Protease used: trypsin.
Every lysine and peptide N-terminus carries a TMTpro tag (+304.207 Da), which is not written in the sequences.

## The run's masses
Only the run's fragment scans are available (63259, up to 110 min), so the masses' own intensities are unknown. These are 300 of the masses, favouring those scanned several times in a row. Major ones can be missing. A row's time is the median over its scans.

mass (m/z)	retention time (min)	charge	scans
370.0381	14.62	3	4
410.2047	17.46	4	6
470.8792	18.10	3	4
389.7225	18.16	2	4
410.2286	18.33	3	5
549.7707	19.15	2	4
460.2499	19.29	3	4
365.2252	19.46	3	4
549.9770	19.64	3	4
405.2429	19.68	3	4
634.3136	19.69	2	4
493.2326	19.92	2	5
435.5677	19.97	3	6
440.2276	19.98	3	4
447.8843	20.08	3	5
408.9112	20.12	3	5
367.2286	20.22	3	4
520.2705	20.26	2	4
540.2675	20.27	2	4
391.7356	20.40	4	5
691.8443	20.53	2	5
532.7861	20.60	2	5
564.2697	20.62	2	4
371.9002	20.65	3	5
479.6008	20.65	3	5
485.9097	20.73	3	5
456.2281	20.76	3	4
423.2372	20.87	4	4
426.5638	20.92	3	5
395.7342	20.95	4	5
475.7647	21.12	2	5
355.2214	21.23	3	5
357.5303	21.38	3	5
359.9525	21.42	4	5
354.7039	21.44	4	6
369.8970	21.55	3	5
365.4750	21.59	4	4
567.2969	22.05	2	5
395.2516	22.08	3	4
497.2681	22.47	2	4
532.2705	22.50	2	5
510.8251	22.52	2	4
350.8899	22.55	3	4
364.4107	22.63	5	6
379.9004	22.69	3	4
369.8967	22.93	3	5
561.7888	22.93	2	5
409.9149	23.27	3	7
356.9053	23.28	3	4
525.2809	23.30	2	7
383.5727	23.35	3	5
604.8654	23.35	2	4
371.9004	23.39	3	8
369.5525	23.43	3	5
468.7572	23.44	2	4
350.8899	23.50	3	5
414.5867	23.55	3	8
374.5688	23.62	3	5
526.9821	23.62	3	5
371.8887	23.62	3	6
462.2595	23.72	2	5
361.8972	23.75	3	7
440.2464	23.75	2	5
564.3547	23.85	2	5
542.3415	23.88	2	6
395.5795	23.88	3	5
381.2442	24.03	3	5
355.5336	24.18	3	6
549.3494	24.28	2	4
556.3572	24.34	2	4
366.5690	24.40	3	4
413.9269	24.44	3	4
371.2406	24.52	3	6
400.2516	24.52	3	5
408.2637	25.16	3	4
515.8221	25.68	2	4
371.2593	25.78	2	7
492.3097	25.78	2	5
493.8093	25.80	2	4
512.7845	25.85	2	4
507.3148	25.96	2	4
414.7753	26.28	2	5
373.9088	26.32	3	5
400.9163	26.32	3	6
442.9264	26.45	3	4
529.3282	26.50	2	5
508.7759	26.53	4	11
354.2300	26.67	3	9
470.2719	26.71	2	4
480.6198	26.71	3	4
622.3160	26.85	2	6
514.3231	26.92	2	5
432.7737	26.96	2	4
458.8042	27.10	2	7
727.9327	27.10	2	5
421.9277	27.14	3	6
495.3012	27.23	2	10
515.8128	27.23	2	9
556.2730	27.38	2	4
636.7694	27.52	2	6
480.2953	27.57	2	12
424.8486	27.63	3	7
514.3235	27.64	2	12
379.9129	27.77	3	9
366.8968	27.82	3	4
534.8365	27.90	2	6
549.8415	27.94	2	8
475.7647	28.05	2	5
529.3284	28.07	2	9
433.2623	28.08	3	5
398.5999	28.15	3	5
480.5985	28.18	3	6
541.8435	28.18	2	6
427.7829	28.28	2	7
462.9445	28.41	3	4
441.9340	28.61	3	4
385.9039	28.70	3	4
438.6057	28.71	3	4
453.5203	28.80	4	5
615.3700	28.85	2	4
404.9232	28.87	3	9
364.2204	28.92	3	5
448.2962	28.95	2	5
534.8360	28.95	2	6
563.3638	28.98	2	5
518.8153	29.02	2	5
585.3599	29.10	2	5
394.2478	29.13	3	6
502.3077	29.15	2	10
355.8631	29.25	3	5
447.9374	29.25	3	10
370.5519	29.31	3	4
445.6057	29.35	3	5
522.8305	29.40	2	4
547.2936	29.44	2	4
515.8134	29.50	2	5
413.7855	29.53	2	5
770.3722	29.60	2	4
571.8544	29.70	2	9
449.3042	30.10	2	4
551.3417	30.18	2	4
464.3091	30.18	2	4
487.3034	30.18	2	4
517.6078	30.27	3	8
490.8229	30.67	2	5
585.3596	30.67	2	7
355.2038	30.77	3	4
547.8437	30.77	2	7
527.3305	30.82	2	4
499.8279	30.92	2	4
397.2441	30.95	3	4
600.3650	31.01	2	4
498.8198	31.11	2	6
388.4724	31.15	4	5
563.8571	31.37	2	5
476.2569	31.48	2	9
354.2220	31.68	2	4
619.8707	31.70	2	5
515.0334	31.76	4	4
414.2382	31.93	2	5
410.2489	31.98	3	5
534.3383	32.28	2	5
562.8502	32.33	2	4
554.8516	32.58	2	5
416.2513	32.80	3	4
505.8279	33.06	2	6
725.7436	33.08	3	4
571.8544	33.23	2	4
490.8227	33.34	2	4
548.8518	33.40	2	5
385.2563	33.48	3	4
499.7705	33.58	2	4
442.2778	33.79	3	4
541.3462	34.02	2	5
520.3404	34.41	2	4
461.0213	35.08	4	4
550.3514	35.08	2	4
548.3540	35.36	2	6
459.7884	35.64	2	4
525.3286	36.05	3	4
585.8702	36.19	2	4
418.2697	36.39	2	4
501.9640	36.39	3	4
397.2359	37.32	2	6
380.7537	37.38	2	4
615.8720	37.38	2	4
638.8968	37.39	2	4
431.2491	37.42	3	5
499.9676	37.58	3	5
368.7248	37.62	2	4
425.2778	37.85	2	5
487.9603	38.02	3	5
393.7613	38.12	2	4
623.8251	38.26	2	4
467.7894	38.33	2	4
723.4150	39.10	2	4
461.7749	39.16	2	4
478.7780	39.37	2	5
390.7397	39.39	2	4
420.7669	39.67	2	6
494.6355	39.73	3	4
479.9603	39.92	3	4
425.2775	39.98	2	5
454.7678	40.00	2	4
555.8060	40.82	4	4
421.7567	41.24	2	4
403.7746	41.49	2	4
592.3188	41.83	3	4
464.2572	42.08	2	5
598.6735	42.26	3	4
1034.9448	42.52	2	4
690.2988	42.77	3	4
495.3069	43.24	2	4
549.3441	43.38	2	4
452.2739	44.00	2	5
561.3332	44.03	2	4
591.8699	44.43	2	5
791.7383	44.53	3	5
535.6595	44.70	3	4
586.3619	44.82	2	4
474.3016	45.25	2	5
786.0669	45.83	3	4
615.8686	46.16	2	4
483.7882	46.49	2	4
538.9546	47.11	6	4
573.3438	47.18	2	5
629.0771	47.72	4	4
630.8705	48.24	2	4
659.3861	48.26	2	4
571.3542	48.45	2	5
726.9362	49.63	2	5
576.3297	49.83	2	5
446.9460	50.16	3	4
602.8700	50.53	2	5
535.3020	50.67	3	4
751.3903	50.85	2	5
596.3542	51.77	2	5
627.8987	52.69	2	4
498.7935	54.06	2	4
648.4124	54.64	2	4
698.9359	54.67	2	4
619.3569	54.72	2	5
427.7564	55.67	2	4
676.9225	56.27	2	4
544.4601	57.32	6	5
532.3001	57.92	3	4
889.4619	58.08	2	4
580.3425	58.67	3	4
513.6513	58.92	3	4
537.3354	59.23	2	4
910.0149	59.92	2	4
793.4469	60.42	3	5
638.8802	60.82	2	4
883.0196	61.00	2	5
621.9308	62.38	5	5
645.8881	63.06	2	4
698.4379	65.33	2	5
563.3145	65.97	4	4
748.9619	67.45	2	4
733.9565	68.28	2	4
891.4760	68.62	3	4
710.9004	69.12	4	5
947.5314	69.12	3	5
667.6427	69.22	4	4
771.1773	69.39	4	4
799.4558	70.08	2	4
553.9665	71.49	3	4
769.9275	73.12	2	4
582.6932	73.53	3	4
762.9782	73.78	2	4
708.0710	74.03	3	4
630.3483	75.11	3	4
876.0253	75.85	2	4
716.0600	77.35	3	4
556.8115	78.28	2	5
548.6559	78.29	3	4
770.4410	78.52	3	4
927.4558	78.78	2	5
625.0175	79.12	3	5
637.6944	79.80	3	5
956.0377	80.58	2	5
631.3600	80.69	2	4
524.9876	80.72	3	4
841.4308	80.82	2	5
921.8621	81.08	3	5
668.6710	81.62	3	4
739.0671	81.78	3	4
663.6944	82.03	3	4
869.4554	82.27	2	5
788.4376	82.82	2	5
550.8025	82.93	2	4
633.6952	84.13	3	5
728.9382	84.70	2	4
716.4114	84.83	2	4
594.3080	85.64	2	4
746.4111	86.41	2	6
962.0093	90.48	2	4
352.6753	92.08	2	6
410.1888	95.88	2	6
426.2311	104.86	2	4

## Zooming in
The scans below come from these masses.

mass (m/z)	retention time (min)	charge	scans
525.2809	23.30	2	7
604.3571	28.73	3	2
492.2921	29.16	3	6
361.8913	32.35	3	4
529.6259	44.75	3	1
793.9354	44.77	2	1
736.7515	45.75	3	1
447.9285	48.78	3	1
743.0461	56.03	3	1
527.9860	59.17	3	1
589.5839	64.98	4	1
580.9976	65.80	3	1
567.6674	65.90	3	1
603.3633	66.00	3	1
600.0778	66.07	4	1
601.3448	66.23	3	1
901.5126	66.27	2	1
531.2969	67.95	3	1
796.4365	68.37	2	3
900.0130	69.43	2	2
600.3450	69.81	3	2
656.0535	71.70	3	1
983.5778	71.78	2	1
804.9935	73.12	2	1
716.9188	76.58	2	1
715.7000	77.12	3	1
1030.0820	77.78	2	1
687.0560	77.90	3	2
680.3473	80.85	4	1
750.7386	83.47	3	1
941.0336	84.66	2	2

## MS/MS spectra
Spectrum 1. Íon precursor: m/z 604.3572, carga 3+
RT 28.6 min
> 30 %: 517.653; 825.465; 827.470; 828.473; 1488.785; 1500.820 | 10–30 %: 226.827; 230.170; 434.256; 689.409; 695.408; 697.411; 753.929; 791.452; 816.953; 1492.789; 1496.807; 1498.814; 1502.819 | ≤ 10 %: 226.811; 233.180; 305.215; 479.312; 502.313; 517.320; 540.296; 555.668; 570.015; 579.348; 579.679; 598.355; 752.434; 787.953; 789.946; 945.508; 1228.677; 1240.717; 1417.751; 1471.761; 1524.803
Annotation: 945.508: y7+; 689.409: y8++ +K; 434.256: b1+ +E; 502.313: b3++ +KH; 598.355: p-H2O+++; 305.215: cleaved tag
Ranking:
* EKHKDGGAG [likely, 65%]

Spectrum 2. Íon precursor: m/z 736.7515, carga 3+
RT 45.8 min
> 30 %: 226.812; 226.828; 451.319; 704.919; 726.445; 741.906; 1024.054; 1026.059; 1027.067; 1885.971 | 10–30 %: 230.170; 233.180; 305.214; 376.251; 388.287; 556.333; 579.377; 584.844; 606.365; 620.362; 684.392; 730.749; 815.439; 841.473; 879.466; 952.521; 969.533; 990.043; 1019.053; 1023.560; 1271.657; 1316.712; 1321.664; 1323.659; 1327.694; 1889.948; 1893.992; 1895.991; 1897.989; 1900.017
Annotation: 451.319: y1+ +K; 579.377: y2+ +Q; 726.445: y3+ +F; 841.473: y4+ +D; 969.533: y5+ +Q; 1271.657: y9+; 376.251: b1+ +A; 556.333: b5++; 584.844: b6++ +G; 620.362: b7++ +A; 684.392: b8++ +Q; 741.906: b9++ +D; 815.439: b10++ +F; 879.466: b11++ +Q; 730.749: p-H2O+++; 305.214: cleaved tag
Ranking:
* AKESSGAQDFQK [near certain, 99%]

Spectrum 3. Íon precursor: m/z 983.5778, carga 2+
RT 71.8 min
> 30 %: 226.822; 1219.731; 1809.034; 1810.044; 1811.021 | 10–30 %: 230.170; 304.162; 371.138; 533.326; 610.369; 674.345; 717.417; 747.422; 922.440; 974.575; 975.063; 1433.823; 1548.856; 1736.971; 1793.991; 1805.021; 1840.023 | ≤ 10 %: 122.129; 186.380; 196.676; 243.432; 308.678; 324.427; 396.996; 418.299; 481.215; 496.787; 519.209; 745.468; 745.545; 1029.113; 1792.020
Annotation: 304.162: y2+ +ER; 674.345: y6+; 1219.731: y8+ +KL; 610.369: y8++; 1433.823: y10+ +VD; 717.417: y10++; 1548.856: y11+ +D; 418.299: b1+ +L; 533.326: b2+ +D; 747.422: b4+ +VD; 1792.020: b11+; 974.575: p-H2O++; 975.063: p-NH3++
Ranking:
* LDVDKLGALEER [near certain, 99%]

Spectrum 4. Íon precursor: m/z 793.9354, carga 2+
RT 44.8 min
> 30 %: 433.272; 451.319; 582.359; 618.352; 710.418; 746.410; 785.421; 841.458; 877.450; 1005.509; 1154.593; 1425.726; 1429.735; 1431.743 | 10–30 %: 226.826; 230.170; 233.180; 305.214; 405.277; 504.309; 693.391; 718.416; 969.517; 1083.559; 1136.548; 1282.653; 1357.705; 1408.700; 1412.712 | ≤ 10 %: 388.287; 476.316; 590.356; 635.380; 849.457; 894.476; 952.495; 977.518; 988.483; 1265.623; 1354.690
Annotation: 451.319: y1+ +K; 582.359: y2+ +M; 710.418: y3+ +Q; 841.458: y4+ +M; 969.517: y5+ +Q; 1083.559: y6+ +N; 1154.593: y7+ +A; 433.272: b1+ +Q; 504.309: b2+ +A; 618.352: b3+ +N; 746.410: b4+ +Q; 877.450: b5+ +M; 1005.509: b6+ +Q; 1136.548: b7+ +M; 693.391: y3-NH3+; 952.495: y5-NH3+; 988.483: b6-NH3+; 405.277: a1+; 476.316: a2+; 590.356: a3+; 718.416: a4+; 849.457: a5+; 977.518: a6+; 785.421: p-NH3++; 305.214: cleaved tag
Ranking:
* QANQMQMK [near certain, 99%]

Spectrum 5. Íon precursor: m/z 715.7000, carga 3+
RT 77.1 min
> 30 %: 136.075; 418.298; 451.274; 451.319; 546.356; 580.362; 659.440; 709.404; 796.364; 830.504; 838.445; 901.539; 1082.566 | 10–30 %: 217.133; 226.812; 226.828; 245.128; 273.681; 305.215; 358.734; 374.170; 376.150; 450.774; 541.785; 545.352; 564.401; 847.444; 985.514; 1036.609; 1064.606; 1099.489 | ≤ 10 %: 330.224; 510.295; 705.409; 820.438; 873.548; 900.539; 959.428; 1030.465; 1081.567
Annotation: 451.319: y1+ +K; 564.401: y2+ +L; 796.364: b4+; 959.428: b5+ +Y; 1030.465: b6+ +A; 1099.489: b7-H2O+; 136.075: Imm-Y; 305.215: cleaved tag
Ranking:
* NMMDYASYETALK [very likely, 90%]
Probable second peptide in the scan: IQIGNAYPFEEEK [z=3] - 546.356: b2+; 580.362: y2+; 659.440: b3+; 709.404: y3+; 830.504: b5+; 838.445: y4+; 901.539: b6+; 985.514: y5+; 1064.606: b7+; 1082.566: y6+

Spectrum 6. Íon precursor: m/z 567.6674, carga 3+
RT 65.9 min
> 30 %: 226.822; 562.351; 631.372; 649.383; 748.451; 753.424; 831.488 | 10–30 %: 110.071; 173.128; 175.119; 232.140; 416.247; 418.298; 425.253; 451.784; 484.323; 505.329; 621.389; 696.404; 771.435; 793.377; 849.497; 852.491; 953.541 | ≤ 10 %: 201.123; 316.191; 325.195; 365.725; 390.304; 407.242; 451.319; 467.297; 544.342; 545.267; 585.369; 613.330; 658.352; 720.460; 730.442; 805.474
Annotation: 175.119: y1+ +R; 484.323: y4+ +PVI; 585.369: y5+ +T; 696.404: y6+ +E(-18.01); 753.424: y7+ +G; 852.491: y8+ +V; 953.541: y9+ +T; 418.298: b1+ +L; 505.329: b2+ +S; 562.351: b3+ +G; 649.383: b4+ +S; 748.451: b5+ +V; 849.497: b6+ +T; 467.297: y4-NH3+; 544.342: b3-H2O+; 631.372: b4-H2O+; 730.442: b5-H2O+; 831.488: b6-H2O+; 390.304: a1+; 621.389: a4+; 720.460: a5+; 173.128: int. VT-CO; 201.123: int. VT
Ranking:
* LSGSVTVGE(-18.01)TPVIR [likely, 80%]
* LSGSVTVGET(-18.01)PVIR [long shot, 5%]
The fragments leave the site open.

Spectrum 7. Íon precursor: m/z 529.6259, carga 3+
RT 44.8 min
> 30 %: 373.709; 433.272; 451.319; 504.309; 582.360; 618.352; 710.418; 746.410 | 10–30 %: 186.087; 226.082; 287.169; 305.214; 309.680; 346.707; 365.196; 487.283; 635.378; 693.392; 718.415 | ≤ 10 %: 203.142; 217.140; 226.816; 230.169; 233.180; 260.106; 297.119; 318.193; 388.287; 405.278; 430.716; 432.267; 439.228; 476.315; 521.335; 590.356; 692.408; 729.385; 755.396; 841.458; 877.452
Same neutral mass as scan 4, in a different charge state and at about the same time. The peaks in common include that scan's b2+, b3+, b4+, b5+, y1+, y2+, y3+ and y4+.
Annotation: 451.319: y1+ +K; 582.360: y2+ +M; 710.418: y3+ +Q; 841.458: y4+ +M; 433.272: b1+ +Q; 504.309: b2+ +A; 618.352: b3+ +N; 746.410: b4+ +Q; 877.452: b5+ +M; 692.408: y3-H2O+; 693.392: y3-NH3+; 487.283: b2-NH3+; 729.385: b4-NH3+; 405.278: a1+; 476.315: a2+; 590.356: a3+; 718.415: a4+; 186.087: int. AN; 260.106: int. QM; 305.214: cleaved tag
Ranking:
* QANQMQMK [near certain, 99%]

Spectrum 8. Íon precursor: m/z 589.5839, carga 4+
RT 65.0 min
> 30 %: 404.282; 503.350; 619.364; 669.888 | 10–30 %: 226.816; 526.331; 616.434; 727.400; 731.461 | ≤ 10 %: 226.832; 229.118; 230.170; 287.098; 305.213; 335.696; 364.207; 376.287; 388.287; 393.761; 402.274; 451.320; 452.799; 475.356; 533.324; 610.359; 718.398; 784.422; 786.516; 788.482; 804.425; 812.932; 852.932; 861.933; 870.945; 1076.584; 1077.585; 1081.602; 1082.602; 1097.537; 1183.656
Annotation: 451.320: y1+ +K; 402.274: y4++ +PVR; 452.799: y5++ +T; 526.331: y6++ +F; 619.364: y8++ +GE; 669.888: y9++ +T; 727.400: y10++ +D; 784.422: y11++ +N; 812.932: y12++ +G; 404.282: b1+ +V; 503.350: b2+ +V; 616.434: b3+ +I; 731.461: b4+ +D; 788.482: b5+ +G; 786.516: y4-NH3+; 393.761: y4-NH3++; 610.359: y8-H2O++; 718.398: y10-H2O++; 804.425: y12-NH3++; 861.933: y13-NH3++; 376.287: a1+; 475.356: a2+; 229.118: int. ID; 287.098: int. DGN; 305.213: cleaved tag
Ranking:
* VVIDGNDTGEFTPVRK [near certain, 99%]

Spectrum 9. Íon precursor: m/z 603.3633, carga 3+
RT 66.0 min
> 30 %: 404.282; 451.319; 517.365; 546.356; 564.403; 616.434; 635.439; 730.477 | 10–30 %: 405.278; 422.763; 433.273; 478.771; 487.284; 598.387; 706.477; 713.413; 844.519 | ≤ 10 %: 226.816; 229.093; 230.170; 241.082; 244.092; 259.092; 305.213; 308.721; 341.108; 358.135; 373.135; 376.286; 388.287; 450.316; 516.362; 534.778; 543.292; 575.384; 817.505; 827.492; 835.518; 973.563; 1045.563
Annotation: 451.319: y1+ +K; 564.403: y2+ +L; 635.439: y3+ +A; 706.477: y4+ +A; 835.518: y5+ +E; 404.282: b1+ +V; 517.365: b2+ +L; 616.434: b3+ +V; 730.477: b4+ +N; 844.519: b5+ +N; 973.563: b6+ +E; 817.505: y5-H2O+; 827.492: b5-NH3+; 376.286: a1+; 229.093: int. NN; 241.082: int. EE-H2O; 244.092: int. NE; 259.092: int. EE; 358.135: int. NNE; 373.135: int. NEE; 305.213: cleaved tag
Ranking:
* VLVNNEEAALK [near certain, 99%]

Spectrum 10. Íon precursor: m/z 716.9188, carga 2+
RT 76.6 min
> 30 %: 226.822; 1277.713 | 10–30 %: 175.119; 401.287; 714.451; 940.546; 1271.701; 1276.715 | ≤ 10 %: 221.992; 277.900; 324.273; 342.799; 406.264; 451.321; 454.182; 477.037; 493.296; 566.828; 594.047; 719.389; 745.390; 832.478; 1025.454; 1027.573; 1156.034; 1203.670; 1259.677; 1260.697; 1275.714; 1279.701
Annotation: 175.119: y1+ +R; 401.287: y3+ +LL; 714.451: y6+ +LAE; 940.546: y8+ +PE; 1027.573: y9+ +S; 406.264: b1+ +T; 493.296: b2+ +S; 719.389: b4+ +PE; 832.478: b5+ +L
Ranking:
* TSPELAELLR [near certain, 99%]

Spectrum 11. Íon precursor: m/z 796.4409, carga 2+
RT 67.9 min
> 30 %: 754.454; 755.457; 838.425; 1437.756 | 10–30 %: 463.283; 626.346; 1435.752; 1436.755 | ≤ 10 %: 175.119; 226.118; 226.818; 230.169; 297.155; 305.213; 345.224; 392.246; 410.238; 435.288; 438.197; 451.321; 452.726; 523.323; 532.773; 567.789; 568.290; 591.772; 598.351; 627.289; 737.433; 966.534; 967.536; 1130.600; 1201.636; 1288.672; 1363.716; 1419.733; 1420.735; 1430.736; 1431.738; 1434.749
Annotation: 175.119: y1+ +R; 345.224: y3+ +IG; 754.454: y7+; 966.534: y9+ +PD; 392.246: b1+ +S; 463.283: b2+ +A; 626.346: b3+ +Y; 838.425: b5+ +PD; 737.433: y7-NH3+; 435.288: a2+; 598.351: a3+; 226.118: int. PQ; 297.155: int. PQA; 410.238: int. PQAL; 438.197: int. PDPQ; 523.323: int. PQALI; 305.213: cleaved tag
Ranking:
* SAYPDPQALIGR [near certain, 99%]

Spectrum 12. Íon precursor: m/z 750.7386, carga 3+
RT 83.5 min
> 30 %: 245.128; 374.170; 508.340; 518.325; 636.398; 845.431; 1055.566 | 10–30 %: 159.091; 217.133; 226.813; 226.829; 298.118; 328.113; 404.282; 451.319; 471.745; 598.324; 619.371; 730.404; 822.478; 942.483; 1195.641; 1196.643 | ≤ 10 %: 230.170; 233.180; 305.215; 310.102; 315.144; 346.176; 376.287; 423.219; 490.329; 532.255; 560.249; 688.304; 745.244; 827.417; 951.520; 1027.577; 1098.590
Annotation: 451.319: y1+ +K; 508.340: y2+ +G; 636.398: y3+ +Q; 822.478: y4+ +W; 951.520: y5+ +E; 1098.590: y6+ +F; 1195.641: y7+ +P; 598.324: y7++; 404.282: b1+ +V; 518.325: b2+ +N; 730.404: b4+ +PD; 845.431: b5+ +D; 942.483: b6+ +P; 1055.566: b7+ +L; 619.371: y3-NH3+; 827.417: b5-H2O+; 376.287: a1+; 490.329: a2+; 1027.577: a7+; 217.133: int. PF-CO; 245.128: int. PF; 315.144: int. WQ; 328.113: int. PDD; 374.170: int. PFE; 423.219: int. DPLP; 560.249: int. PFEW; 688.304: int. PFEWQ; 159.091: Imm-W; 305.215: cleaved tag; 1196.643: y7+ M+1
Ranking:
* VNPDDPLPFEWQGK [near certain, 99%]

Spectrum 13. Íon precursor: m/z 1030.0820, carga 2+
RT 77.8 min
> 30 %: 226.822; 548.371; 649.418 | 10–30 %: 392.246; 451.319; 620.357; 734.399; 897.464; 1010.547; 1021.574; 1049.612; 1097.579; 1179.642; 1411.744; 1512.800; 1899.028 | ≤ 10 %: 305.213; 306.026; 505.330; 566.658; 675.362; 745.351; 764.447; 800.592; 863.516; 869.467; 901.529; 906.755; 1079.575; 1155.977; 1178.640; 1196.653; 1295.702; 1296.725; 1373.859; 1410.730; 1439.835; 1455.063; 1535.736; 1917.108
Annotation: 451.319: y1+ +K; 548.371: y2+ +P; 649.418: y3+ +T; 764.447: y4+ +D; 863.516: y5+ +V; 1049.612: y7+ +SV; 392.246: b1+ +S; 505.330: b2+ +L; 620.357: b3+ +D; 734.399: b4+ +N; 897.464: b5+ +Y; 1010.547: b6+ +I; 1097.579: b7+ +S; 1196.653: b8+ +V; 1410.730: b10+ +VD; 1079.575: b7-H2O+; 1178.640: b8-H2O+; 869.467: a5+; 1021.574: p-NH3++; 305.213: cleaved tag
Ranking:
* SLDNYISVVDTPK [near certain, 99%]

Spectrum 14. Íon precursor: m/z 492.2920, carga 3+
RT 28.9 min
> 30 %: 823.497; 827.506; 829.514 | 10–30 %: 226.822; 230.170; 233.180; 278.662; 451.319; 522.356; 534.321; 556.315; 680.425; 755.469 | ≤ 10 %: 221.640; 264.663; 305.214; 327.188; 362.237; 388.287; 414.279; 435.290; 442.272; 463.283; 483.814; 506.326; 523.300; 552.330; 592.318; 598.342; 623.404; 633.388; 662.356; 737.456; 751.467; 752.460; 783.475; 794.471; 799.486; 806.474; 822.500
Annotation: 451.319: y1+ +K; 522.356: y2+ +A; 751.467: y4+ +TQ; 822.500: y5+ +A; 442.272: b1+ +H; 221.640: b1++; 556.315: b2+ +N; 278.662: b2++; 327.188: b3++ +P; 633.388: y3-NH3+; 414.279: a1+; 305.214: cleaved tag
Ranking:
* HNPATQAK [near certain, 99%]

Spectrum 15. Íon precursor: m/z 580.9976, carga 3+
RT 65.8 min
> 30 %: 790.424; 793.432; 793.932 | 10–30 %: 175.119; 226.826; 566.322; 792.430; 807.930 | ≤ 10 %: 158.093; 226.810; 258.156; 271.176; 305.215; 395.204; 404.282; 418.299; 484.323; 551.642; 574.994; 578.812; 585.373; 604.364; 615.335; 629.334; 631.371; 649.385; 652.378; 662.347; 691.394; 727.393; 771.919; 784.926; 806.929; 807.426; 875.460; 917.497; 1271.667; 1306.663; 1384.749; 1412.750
Annotation: 175.119: y1+ +R; 484.323: y4+ +PVI; 585.373: y5+ +T; 662.347: y13++; 418.299: b1+ +L; 649.385: b4+ +SGS; 158.093: y1-NH3+; 271.176: y2-NH3+; 875.460: y8-NH3+; 1306.663: y13-NH3+; 631.371: b4-H2O+; 574.994: p-H2O+++; 305.215: cleaved tag
Ranking:
* LSGSVTVGETPVIR + a sodium ion in place of a proton (+21.982 Da) (site open) [toss-up, 40%]

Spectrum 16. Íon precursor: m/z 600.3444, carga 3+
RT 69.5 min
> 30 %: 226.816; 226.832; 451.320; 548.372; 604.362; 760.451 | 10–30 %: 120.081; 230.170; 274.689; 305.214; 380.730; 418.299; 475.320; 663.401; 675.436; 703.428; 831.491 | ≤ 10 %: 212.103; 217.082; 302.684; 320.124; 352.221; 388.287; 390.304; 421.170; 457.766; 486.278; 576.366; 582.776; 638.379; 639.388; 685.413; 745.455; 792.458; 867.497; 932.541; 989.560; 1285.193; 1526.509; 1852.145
Annotation: 451.320: y1+ +K; 548.372: y2+ +P; 274.689: y2++; 663.401: y3+ +D; 867.497: y5+ +GF; 475.320: b2+ +GL; 604.362: b3+ +E; 703.428: b4+ +V; 760.451: b5+ +G; 831.491: b6+ +A; 932.541: b7+ +T; 989.560: b8+ +G; 792.458: y4-H2O+; 685.413: b4-H2O+; 576.366: a3+; 675.436: a4+; 320.124: int. GFD; 421.170: int. TGFD; 120.081: Imm-F; 305.214: cleaved tag
Ranking:
* GLEVGATGFDPK [near certain, 98%]

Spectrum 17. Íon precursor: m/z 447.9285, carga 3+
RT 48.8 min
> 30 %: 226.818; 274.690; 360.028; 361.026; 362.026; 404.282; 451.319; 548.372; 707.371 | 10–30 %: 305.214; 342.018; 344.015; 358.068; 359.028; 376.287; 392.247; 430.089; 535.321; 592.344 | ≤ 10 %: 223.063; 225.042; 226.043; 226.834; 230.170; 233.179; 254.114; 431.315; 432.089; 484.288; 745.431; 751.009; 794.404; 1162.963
Annotation: 451.319: y1+ +K; 548.372: y2+ +P; 274.690: y2++; 404.282: b1+ +V; 535.321: b2+ +M; 592.344: b3+ +G; 707.371: b4+ +D; 794.404: b5+ +S; 376.287: a1+; 305.214: cleaved tag
Ranking:
* VMGDSPK [near certain, 99%]

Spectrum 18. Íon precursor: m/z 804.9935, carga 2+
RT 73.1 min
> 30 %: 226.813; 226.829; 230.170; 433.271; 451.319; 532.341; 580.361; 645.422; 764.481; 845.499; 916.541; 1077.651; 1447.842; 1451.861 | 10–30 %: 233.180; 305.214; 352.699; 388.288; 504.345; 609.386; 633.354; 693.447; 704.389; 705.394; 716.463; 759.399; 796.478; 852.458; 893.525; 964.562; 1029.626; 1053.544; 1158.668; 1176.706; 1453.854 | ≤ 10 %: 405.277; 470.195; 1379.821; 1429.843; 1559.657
Annotation: 451.319: y1+ +K; 580.361: y2+ +E; 693.447: y3+ +L; 764.481: y4+ +A; 893.525: y5+ +E; 964.562: y6+ +A; 1077.651: y7+ +L; 1176.706: y8+ +V; 433.271: b1+ +Q; 532.341: b2+ +V; 645.422: b3+ +L; 716.463: b4+ +A; 845.499: b5+ +E; 916.541: b6+ +A; 1029.626: b7+ +L; 1158.668: b8+ +E; 405.277: a1+; 504.345: a2+; 796.478: p-NH3++; 305.214: cleaved tag
Ranking:
* QVLAEALEK [near certain, 99%]

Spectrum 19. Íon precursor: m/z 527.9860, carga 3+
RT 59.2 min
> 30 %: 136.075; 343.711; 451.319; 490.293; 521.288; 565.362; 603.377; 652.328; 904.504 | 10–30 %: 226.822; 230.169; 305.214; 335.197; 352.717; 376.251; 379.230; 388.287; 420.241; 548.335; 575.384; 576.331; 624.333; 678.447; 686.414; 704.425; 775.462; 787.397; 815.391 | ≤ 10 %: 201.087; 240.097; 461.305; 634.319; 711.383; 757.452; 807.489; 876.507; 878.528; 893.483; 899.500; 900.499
Annotation: 451.319: y1+ +K; 565.362: y2+ +N; 678.447: y3+ +I; 807.489: y4+ +Q(+0.98); 878.528: y5+ +A; 376.251: b1+ +A; 490.293: b2+ +N; 603.377: b3+ +L; 704.425: b4+ +T; 775.462: b5+ +A; 904.504: b6+ +Q(+0.98); 548.335: y2-NH3+; 686.414: b4-H2O+; 757.452: b5-H2O+; 575.384: a3+; 876.507: a6+; 201.087: int. AQ(+0.98); 305.214: cleaved tag
Ranking:
* ANLTAQ(+0.98)INK [near certain, 99%]

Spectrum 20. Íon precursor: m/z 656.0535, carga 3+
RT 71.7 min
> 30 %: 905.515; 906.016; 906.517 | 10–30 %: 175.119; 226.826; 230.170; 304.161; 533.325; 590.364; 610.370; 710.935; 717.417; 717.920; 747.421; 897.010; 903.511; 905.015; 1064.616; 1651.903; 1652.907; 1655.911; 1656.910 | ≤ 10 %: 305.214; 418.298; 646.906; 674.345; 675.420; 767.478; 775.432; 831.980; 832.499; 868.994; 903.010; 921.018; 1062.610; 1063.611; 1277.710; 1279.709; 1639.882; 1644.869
The same neutral mass as scan 3, at another charge and at about the same time. The peaks in common include scan 3's b1+, b2+, b4+, y2+, y6+, y8++ and y10++.
Annotation: 175.119: y1+ +R; 304.161: y2+ +E; 674.345: y6+; 610.370: y8++ +KL; 717.417: y10++ +VD; 418.298: b1+ +L; 533.325: b2+ +D; 747.421: b4+ +VD; 590.364: b5++ +K; 646.906: b6++ +L; 675.420: b7++ +G; 710.935: b8++ +A; 767.478: b9++ +L; 305.214: cleaved tag; 717.920: y10++ M+1
Ranking:
* LDVDKLGALEER [near certain, 99%]

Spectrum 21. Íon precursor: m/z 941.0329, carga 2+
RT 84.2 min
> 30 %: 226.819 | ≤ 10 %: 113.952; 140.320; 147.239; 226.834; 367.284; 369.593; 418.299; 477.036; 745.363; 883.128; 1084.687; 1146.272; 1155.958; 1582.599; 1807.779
Annotation: none
Ranking: none found

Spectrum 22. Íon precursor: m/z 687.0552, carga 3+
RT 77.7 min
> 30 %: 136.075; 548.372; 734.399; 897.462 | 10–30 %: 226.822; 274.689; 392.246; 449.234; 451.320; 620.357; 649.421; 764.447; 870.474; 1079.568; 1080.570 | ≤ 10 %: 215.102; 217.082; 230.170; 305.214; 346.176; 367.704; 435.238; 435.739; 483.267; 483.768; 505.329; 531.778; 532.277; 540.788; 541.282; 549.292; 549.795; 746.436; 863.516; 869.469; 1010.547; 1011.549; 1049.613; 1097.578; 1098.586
The same neutral mass as scan 13, in a different charge state and at about the same time. Recurring here: scan 13's b6+, b7+, y1+, y2+, y3+, y4+, y5+ and y7+.
Annotation: 451.320: y1+ +K; 548.372: y2+ +P; 274.689: y2++; 649.421: y3+ +T; 764.447: y4+ +D; 863.516: y5+ +V; 1049.613: y7+ +SV; 392.246: b1+ +S; 505.329: b2+ +L; 620.357: b3+ +D; 734.399: b4+ +N; 897.462: b5+ +Y; 1010.547: b6+ +I; 1097.578: b7+ +S; 746.436: y4-H2O+; 1079.568: b7-H2O+; 869.469: a5+; 215.102: int. VD; 217.082: int. DT; 136.075: Imm-Y; 305.214: cleaved tag; 870.474: a5+ M+1; 1011.549: b6+ M+1; 1098.586: b7+ M+1
Ranking:
* SLDNYISVVDTPK [near certain, 99%]

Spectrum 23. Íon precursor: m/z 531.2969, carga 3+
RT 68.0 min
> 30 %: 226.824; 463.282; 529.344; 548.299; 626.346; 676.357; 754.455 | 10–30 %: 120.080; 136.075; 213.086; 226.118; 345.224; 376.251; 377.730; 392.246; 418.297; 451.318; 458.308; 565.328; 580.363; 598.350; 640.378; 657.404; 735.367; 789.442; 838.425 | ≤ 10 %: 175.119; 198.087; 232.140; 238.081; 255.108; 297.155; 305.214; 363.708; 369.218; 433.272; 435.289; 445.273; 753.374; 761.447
The same neutral mass as scan 11, at another charge and at about the same time. Shared peaks include scan 11's b1+, b2+, b3+, b5+, y1+, y3+ and y7+.
Annotation: 175.119: y1+ +R; 232.140: y2+ +G; 345.224: y3+ +I; 458.308: y4+ +L; 529.344: y5+ +A; 657.404: y6+ +Q; 754.455: y7+ +P; 377.730: y7++; 392.246: b1+ +S; 463.282: b2+ +A; 626.346: b3+ +Y; 838.425: b5+ +PD; 640.378: y6-NH3+; 369.218: y7-NH3++; 445.273: b2-H2O+; 435.289: a2+; 598.350: a3+; 213.086: int. PD; 226.118: int. PQ; 297.155: int. PQA; 136.075: Imm-Y; 305.214: cleaved tag
Ranking:
* SAYPDPQALIGR [near certain, 99%]

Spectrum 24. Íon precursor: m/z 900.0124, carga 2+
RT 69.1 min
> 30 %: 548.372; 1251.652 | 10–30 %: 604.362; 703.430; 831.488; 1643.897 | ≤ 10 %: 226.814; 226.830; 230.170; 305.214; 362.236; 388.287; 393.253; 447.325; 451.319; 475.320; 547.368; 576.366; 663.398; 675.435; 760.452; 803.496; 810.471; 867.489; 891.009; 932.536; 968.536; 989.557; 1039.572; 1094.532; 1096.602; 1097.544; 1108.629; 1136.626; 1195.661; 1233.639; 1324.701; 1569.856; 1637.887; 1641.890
The same neutral mass as scan 16, at another charge and at about the same time. Shared peaks include scan 16's b5+, b6+, b7+, b8+, y1+, y2+, y3+ and y5+.
Annotation: 451.319: y1+ +K; 548.372: y2+ +P; 663.398: y3+ +D; 810.471: y4+ +F; 867.489: y5+ +G; 968.536: y6+ +T; 1039.572: y7+ +A; 1096.602: y8+ +G; 1195.661: y9+ +V; 1324.701: y10+ +E; 362.236: b1+ +G; 475.320: b2+ +L; 604.362: b3+ +E; 703.430: b4+ +V; 760.452: b5+ +G; 831.488: b6+ +A; 932.536: b7+ +T; 989.557: b8+ +G; 1136.626: b9+ +F; 1251.652: b10+ +D; 1233.639: b10-H2O+; 447.325: a2+; 576.366: a3+; 675.435: a4+; 803.496: a6+; 1108.629: a9+; 891.009: p-H2O++; 305.214: cleaved tag
Ranking:
* GLEVGATGFDPK [near certain, 99%]

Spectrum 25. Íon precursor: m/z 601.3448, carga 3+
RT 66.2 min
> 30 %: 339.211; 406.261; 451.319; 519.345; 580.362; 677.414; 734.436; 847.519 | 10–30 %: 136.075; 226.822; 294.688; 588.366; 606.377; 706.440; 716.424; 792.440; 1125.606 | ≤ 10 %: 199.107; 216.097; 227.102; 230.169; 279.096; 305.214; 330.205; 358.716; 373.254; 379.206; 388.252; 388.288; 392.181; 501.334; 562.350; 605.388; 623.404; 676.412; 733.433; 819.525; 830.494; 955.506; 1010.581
Annotation: 451.319: y1+ +K; 580.362: y2+ +E; 677.414: y3+ +P; 339.211: y3++; 792.440: y4+ +D; 955.506: y5+ +Y; 406.261: b1+ +T; 519.345: b2+ +I; 606.377: b3+ +S; 734.436: b4+ +Q; 847.519: b5+ +L; 1010.581: b6+ +Y; 1125.606: b7+ +D; 562.350: y2-H2O+; 330.205: y3-H2O++; 501.334: b2-H2O+; 588.366: b3-H2O+; 716.424: b4-H2O+; 830.494: b5-NH3+; 706.440: a4+; 819.525: a5+; 199.107: int. PE-CO; 216.097: int. SQ; 227.102: int. PE; 279.096: int. YD; 392.181: int. LYD; 136.075: Imm-Y; 305.214: cleaved tag
Ranking:
* TISQLYDPEK [near certain, 99%]

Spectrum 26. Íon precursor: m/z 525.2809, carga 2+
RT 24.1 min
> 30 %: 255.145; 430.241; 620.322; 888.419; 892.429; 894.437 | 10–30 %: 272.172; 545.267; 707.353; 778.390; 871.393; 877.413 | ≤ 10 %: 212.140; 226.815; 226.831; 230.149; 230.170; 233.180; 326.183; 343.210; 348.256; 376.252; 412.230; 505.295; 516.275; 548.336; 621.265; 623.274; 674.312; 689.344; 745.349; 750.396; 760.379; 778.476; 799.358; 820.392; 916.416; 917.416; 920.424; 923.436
Annotation: 272.172: y2+ +PR; 343.210: y3+ +A; 430.241: y4+ +S; 545.267: y5+ +D; 674.312: y6+ +E; 376.252: b1+ +A; 505.295: b2+ +E; 620.322: b3+ +D; 707.353: b4+ +S; 778.390: b5+ +A; 255.145: y2-NH3+; 326.183: y3-NH3+; 412.230: y4-H2O+; 689.344: b4-H2O+; 760.379: b5-H2O+; 348.256: a1+; 750.396: a5+; 516.275: p-H2O++
Ranking:
* AEDSAPR [near certain, 99%]

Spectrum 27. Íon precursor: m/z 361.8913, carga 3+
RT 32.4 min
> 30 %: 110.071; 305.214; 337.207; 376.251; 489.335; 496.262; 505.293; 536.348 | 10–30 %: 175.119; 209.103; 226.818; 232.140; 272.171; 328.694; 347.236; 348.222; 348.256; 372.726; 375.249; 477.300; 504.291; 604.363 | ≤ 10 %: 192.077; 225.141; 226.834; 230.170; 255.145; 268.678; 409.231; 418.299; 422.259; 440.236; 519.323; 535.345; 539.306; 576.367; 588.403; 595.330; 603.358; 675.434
Annotation: 175.119: y1+ +R; 272.171: y2+ +P; 409.231: y3+ +H; 496.262: y4+ +S; 595.330: y5+ +V; 376.251: b1+ +A; 489.335: b2+ +L; 588.403: b3+ +V; 675.434: b4+ +S; 255.145: y2-NH3+; 348.256: a1+; 110.071: Imm-H; 305.214: cleaved tag
Ranking:
* ALVSHPR [near certain, 99%]

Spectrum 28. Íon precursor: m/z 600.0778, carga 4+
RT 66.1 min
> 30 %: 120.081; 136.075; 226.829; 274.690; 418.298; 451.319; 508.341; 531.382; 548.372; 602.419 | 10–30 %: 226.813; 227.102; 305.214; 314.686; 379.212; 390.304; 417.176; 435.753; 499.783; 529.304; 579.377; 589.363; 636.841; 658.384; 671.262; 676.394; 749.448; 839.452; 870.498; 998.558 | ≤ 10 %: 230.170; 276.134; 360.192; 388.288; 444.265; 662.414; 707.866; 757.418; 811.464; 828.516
Annotation: 451.319: y1+ +K; 548.372: y2+ +P; 274.690: y2++; 662.414: y3+ +N; 749.448: y4+ +S; 418.298: b1+ +I; 531.382: b2+ +I; 602.419: b3+ +A; 828.516: b5+ +PE; 390.304: a1+; 227.102: int. PE; 276.134: int. FQ; 120.081: Imm-F; 305.214: cleaved tag
Ranking:
* IIAPEGSDNAFQTSNPK [near certain, 99%]
Probable second peptide in the scan: SHVELQPGFDFQQAGK [z=4] - 508.341: y2+; 529.304: b2+; 579.377: y3+; 757.418: b4+; 870.498: b5+; 998.558: b6+

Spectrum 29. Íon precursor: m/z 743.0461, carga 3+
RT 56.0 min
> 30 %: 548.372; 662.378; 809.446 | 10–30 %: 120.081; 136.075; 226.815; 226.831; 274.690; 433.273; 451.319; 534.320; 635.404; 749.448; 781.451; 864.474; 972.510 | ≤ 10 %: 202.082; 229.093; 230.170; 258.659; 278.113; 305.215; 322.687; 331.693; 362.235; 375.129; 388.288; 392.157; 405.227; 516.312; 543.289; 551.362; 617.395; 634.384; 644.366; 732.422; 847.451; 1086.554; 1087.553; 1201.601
Annotation: 451.319: y1+ +K; 548.372: y2+ +P; 274.690: y2++; 635.404: y3+ +S; 749.448: y4+ +N; 864.474: y5+ +D; 362.235: b1+ +G; 433.273: b2+ +A; 534.320: b3+ +T; 662.378: b4+ +Q; 809.446: b5+ +F; 972.510: b6+ +Y; 1086.554: b7+ +N; 617.395: y3-H2O+; 732.422: y4-NH3+; 847.451: y5-NH3+; 516.312: b3-H2O+; 644.366: b4-H2O+; 634.384: a4+; 781.451: a5+; 202.082: int. NS; 229.093: int. NN; 278.113: int. YN; 392.157: int. YNN; 120.081: Imm-F; 136.075: Imm-Y; 305.215: cleaved tag; 1087.553: b7+ M+1
Ranking:
* GATQFYNNYDNSPK [near certain, 99%]

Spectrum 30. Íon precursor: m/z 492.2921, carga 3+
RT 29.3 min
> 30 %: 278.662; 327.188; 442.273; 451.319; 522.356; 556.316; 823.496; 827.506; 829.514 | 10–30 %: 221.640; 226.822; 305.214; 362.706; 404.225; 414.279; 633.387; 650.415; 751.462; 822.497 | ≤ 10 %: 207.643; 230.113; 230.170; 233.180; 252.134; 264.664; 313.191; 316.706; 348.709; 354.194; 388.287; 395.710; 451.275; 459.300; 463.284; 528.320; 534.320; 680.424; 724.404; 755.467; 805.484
The same precursor as scan 14 and at about the same time. The peaks in common include scan 14's b1++, b2+, b2++, b3++, y1+, y2+, y4+ and y5+.
Annotation: 451.319: y1+ +K; 522.356: y2+ +A; 650.415: y3+ +Q; 751.462: y4+ +T; 822.497: y5+ +A; 442.273: b1+ +H; 221.640: b1++; 556.316: b2+ +N; 278.662: b2++; 327.188: b3++ +P; 724.404: b4+ +A; 362.706: b4++; 633.387: y3-NH3+; 451.275: y6-H2O++; 354.194: b4-NH3++; 404.225: b5-H2O++; 414.279: a1+; 528.320: a2+; 230.113: int. TQ; 305.214: cleaved tag
Ranking:
* HNPATQAK [near certain, 99%]

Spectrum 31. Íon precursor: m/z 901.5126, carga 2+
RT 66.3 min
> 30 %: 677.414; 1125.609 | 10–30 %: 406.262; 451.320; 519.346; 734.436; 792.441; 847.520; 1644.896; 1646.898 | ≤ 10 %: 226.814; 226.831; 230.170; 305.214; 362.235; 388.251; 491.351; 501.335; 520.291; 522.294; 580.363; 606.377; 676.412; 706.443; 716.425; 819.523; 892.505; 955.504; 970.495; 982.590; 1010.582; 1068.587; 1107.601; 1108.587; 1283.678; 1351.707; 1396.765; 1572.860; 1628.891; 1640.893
The same neutral mass as scan 25, in a different charge state and at about the same time. Recurring here: scan 25's b5+, b6+, b7+, y1+, y2+, y3+, y4+ and y5+.
Annotation: 451.320: y1+ +K; 580.363: y2+ +E; 677.414: y3+ +P; 792.441: y4+ +D; 955.504: y5+ +Y; 1068.587: y6+ +L; 1283.678: y8+ +SQ; 1396.765: y9+ +I; 406.262: b1+ +T; 519.346: b2+ +I; 606.377: b3+ +S; 734.436: b4+ +Q; 847.520: b5+ +L; 1010.582: b6+ +Y; 1125.609: b7+ +D; 1351.707: b9+ +PE; 501.335: b2-H2O+; 716.425: b4-H2O+; 1107.601: b7-H2O+; 1108.587: b7-NH3+; 491.351: a2+; 706.443: a4+; 819.523: a5+; 982.590: a6+; 892.505: p-H2O++; 305.214: cleaved tag
Ranking:
* TISQLYDPEK [near certain, 99%]

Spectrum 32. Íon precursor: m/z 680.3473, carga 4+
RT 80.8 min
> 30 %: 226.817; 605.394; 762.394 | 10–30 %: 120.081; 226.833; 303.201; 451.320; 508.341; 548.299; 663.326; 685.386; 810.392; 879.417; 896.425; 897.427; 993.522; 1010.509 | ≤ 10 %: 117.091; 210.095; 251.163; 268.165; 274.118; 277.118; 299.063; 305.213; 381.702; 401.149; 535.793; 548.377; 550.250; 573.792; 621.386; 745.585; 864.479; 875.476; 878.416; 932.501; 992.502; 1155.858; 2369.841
Annotation: 451.320: y1+ +K; 508.341: y2+ +G; 605.394: y3+ +P; 303.201: y3++; 663.326: b3+ +DNE; 762.394: b4+ +V; 875.476: b5+ +L; 932.501: b6+ +G; 120.081: Imm-F; 305.213: cleaved tag
Ranking:
* DNEVLGTM(+15.99)IGNFQGEGMPGK [toss-up, 50%]
* DNEVLGTMIGNFQGEGM(+15.99)PGK [toss-up, 40%]
The fragments leave the site open.

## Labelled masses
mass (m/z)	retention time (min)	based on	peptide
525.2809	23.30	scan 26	AEDSAPR
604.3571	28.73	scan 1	EKHKDGGAG (uncertain)
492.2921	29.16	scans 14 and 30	HNPATQAK
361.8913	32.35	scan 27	ALVSHPR
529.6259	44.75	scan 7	QANQMQMK
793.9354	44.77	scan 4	QANQMQMK
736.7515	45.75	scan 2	AKESSGAQDFQK
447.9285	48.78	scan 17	VMGDSPK
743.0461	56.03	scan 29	GATQFYNNYDNSPK
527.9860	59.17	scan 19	ANLTAQ(+0.98)INK
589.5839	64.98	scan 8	VVIDGNDTGEFTPVRK
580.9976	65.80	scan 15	LSGSVTVGETPVIR, carrying a sodium ion in place of a proton (+21.982 Da) at an undetermined site (only a guess)
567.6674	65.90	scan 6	LSGSVTVGE(-18.01)TPVIR (site uncertain)
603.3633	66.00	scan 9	VLVNNEEAALK
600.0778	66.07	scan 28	IIAPEGSDNAFQTSNPK
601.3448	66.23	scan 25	TISQLYDPEK
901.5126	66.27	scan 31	TISQLYDPEK
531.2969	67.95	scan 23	SAYPDPQALIGR
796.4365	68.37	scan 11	SAYPDPQALIGR
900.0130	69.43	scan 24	GLEVGATGFDPK
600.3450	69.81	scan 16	GLEVGATGFDPK
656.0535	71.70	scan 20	LDVDKLGALEER
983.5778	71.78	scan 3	LDVDKLGALEER
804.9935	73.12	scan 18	QVLAEALEK
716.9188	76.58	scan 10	TSPELAELLR
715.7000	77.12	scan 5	NMMDYASYETALK
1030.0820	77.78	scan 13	SLDNYISVVDTPK
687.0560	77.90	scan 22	SLDNYISVVDTPK
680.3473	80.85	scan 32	DNEVLGTM(+15.99)IGNFQGEGMPGK (site uncertain)
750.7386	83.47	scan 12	VNPDDPLPFEWQGK
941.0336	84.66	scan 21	no label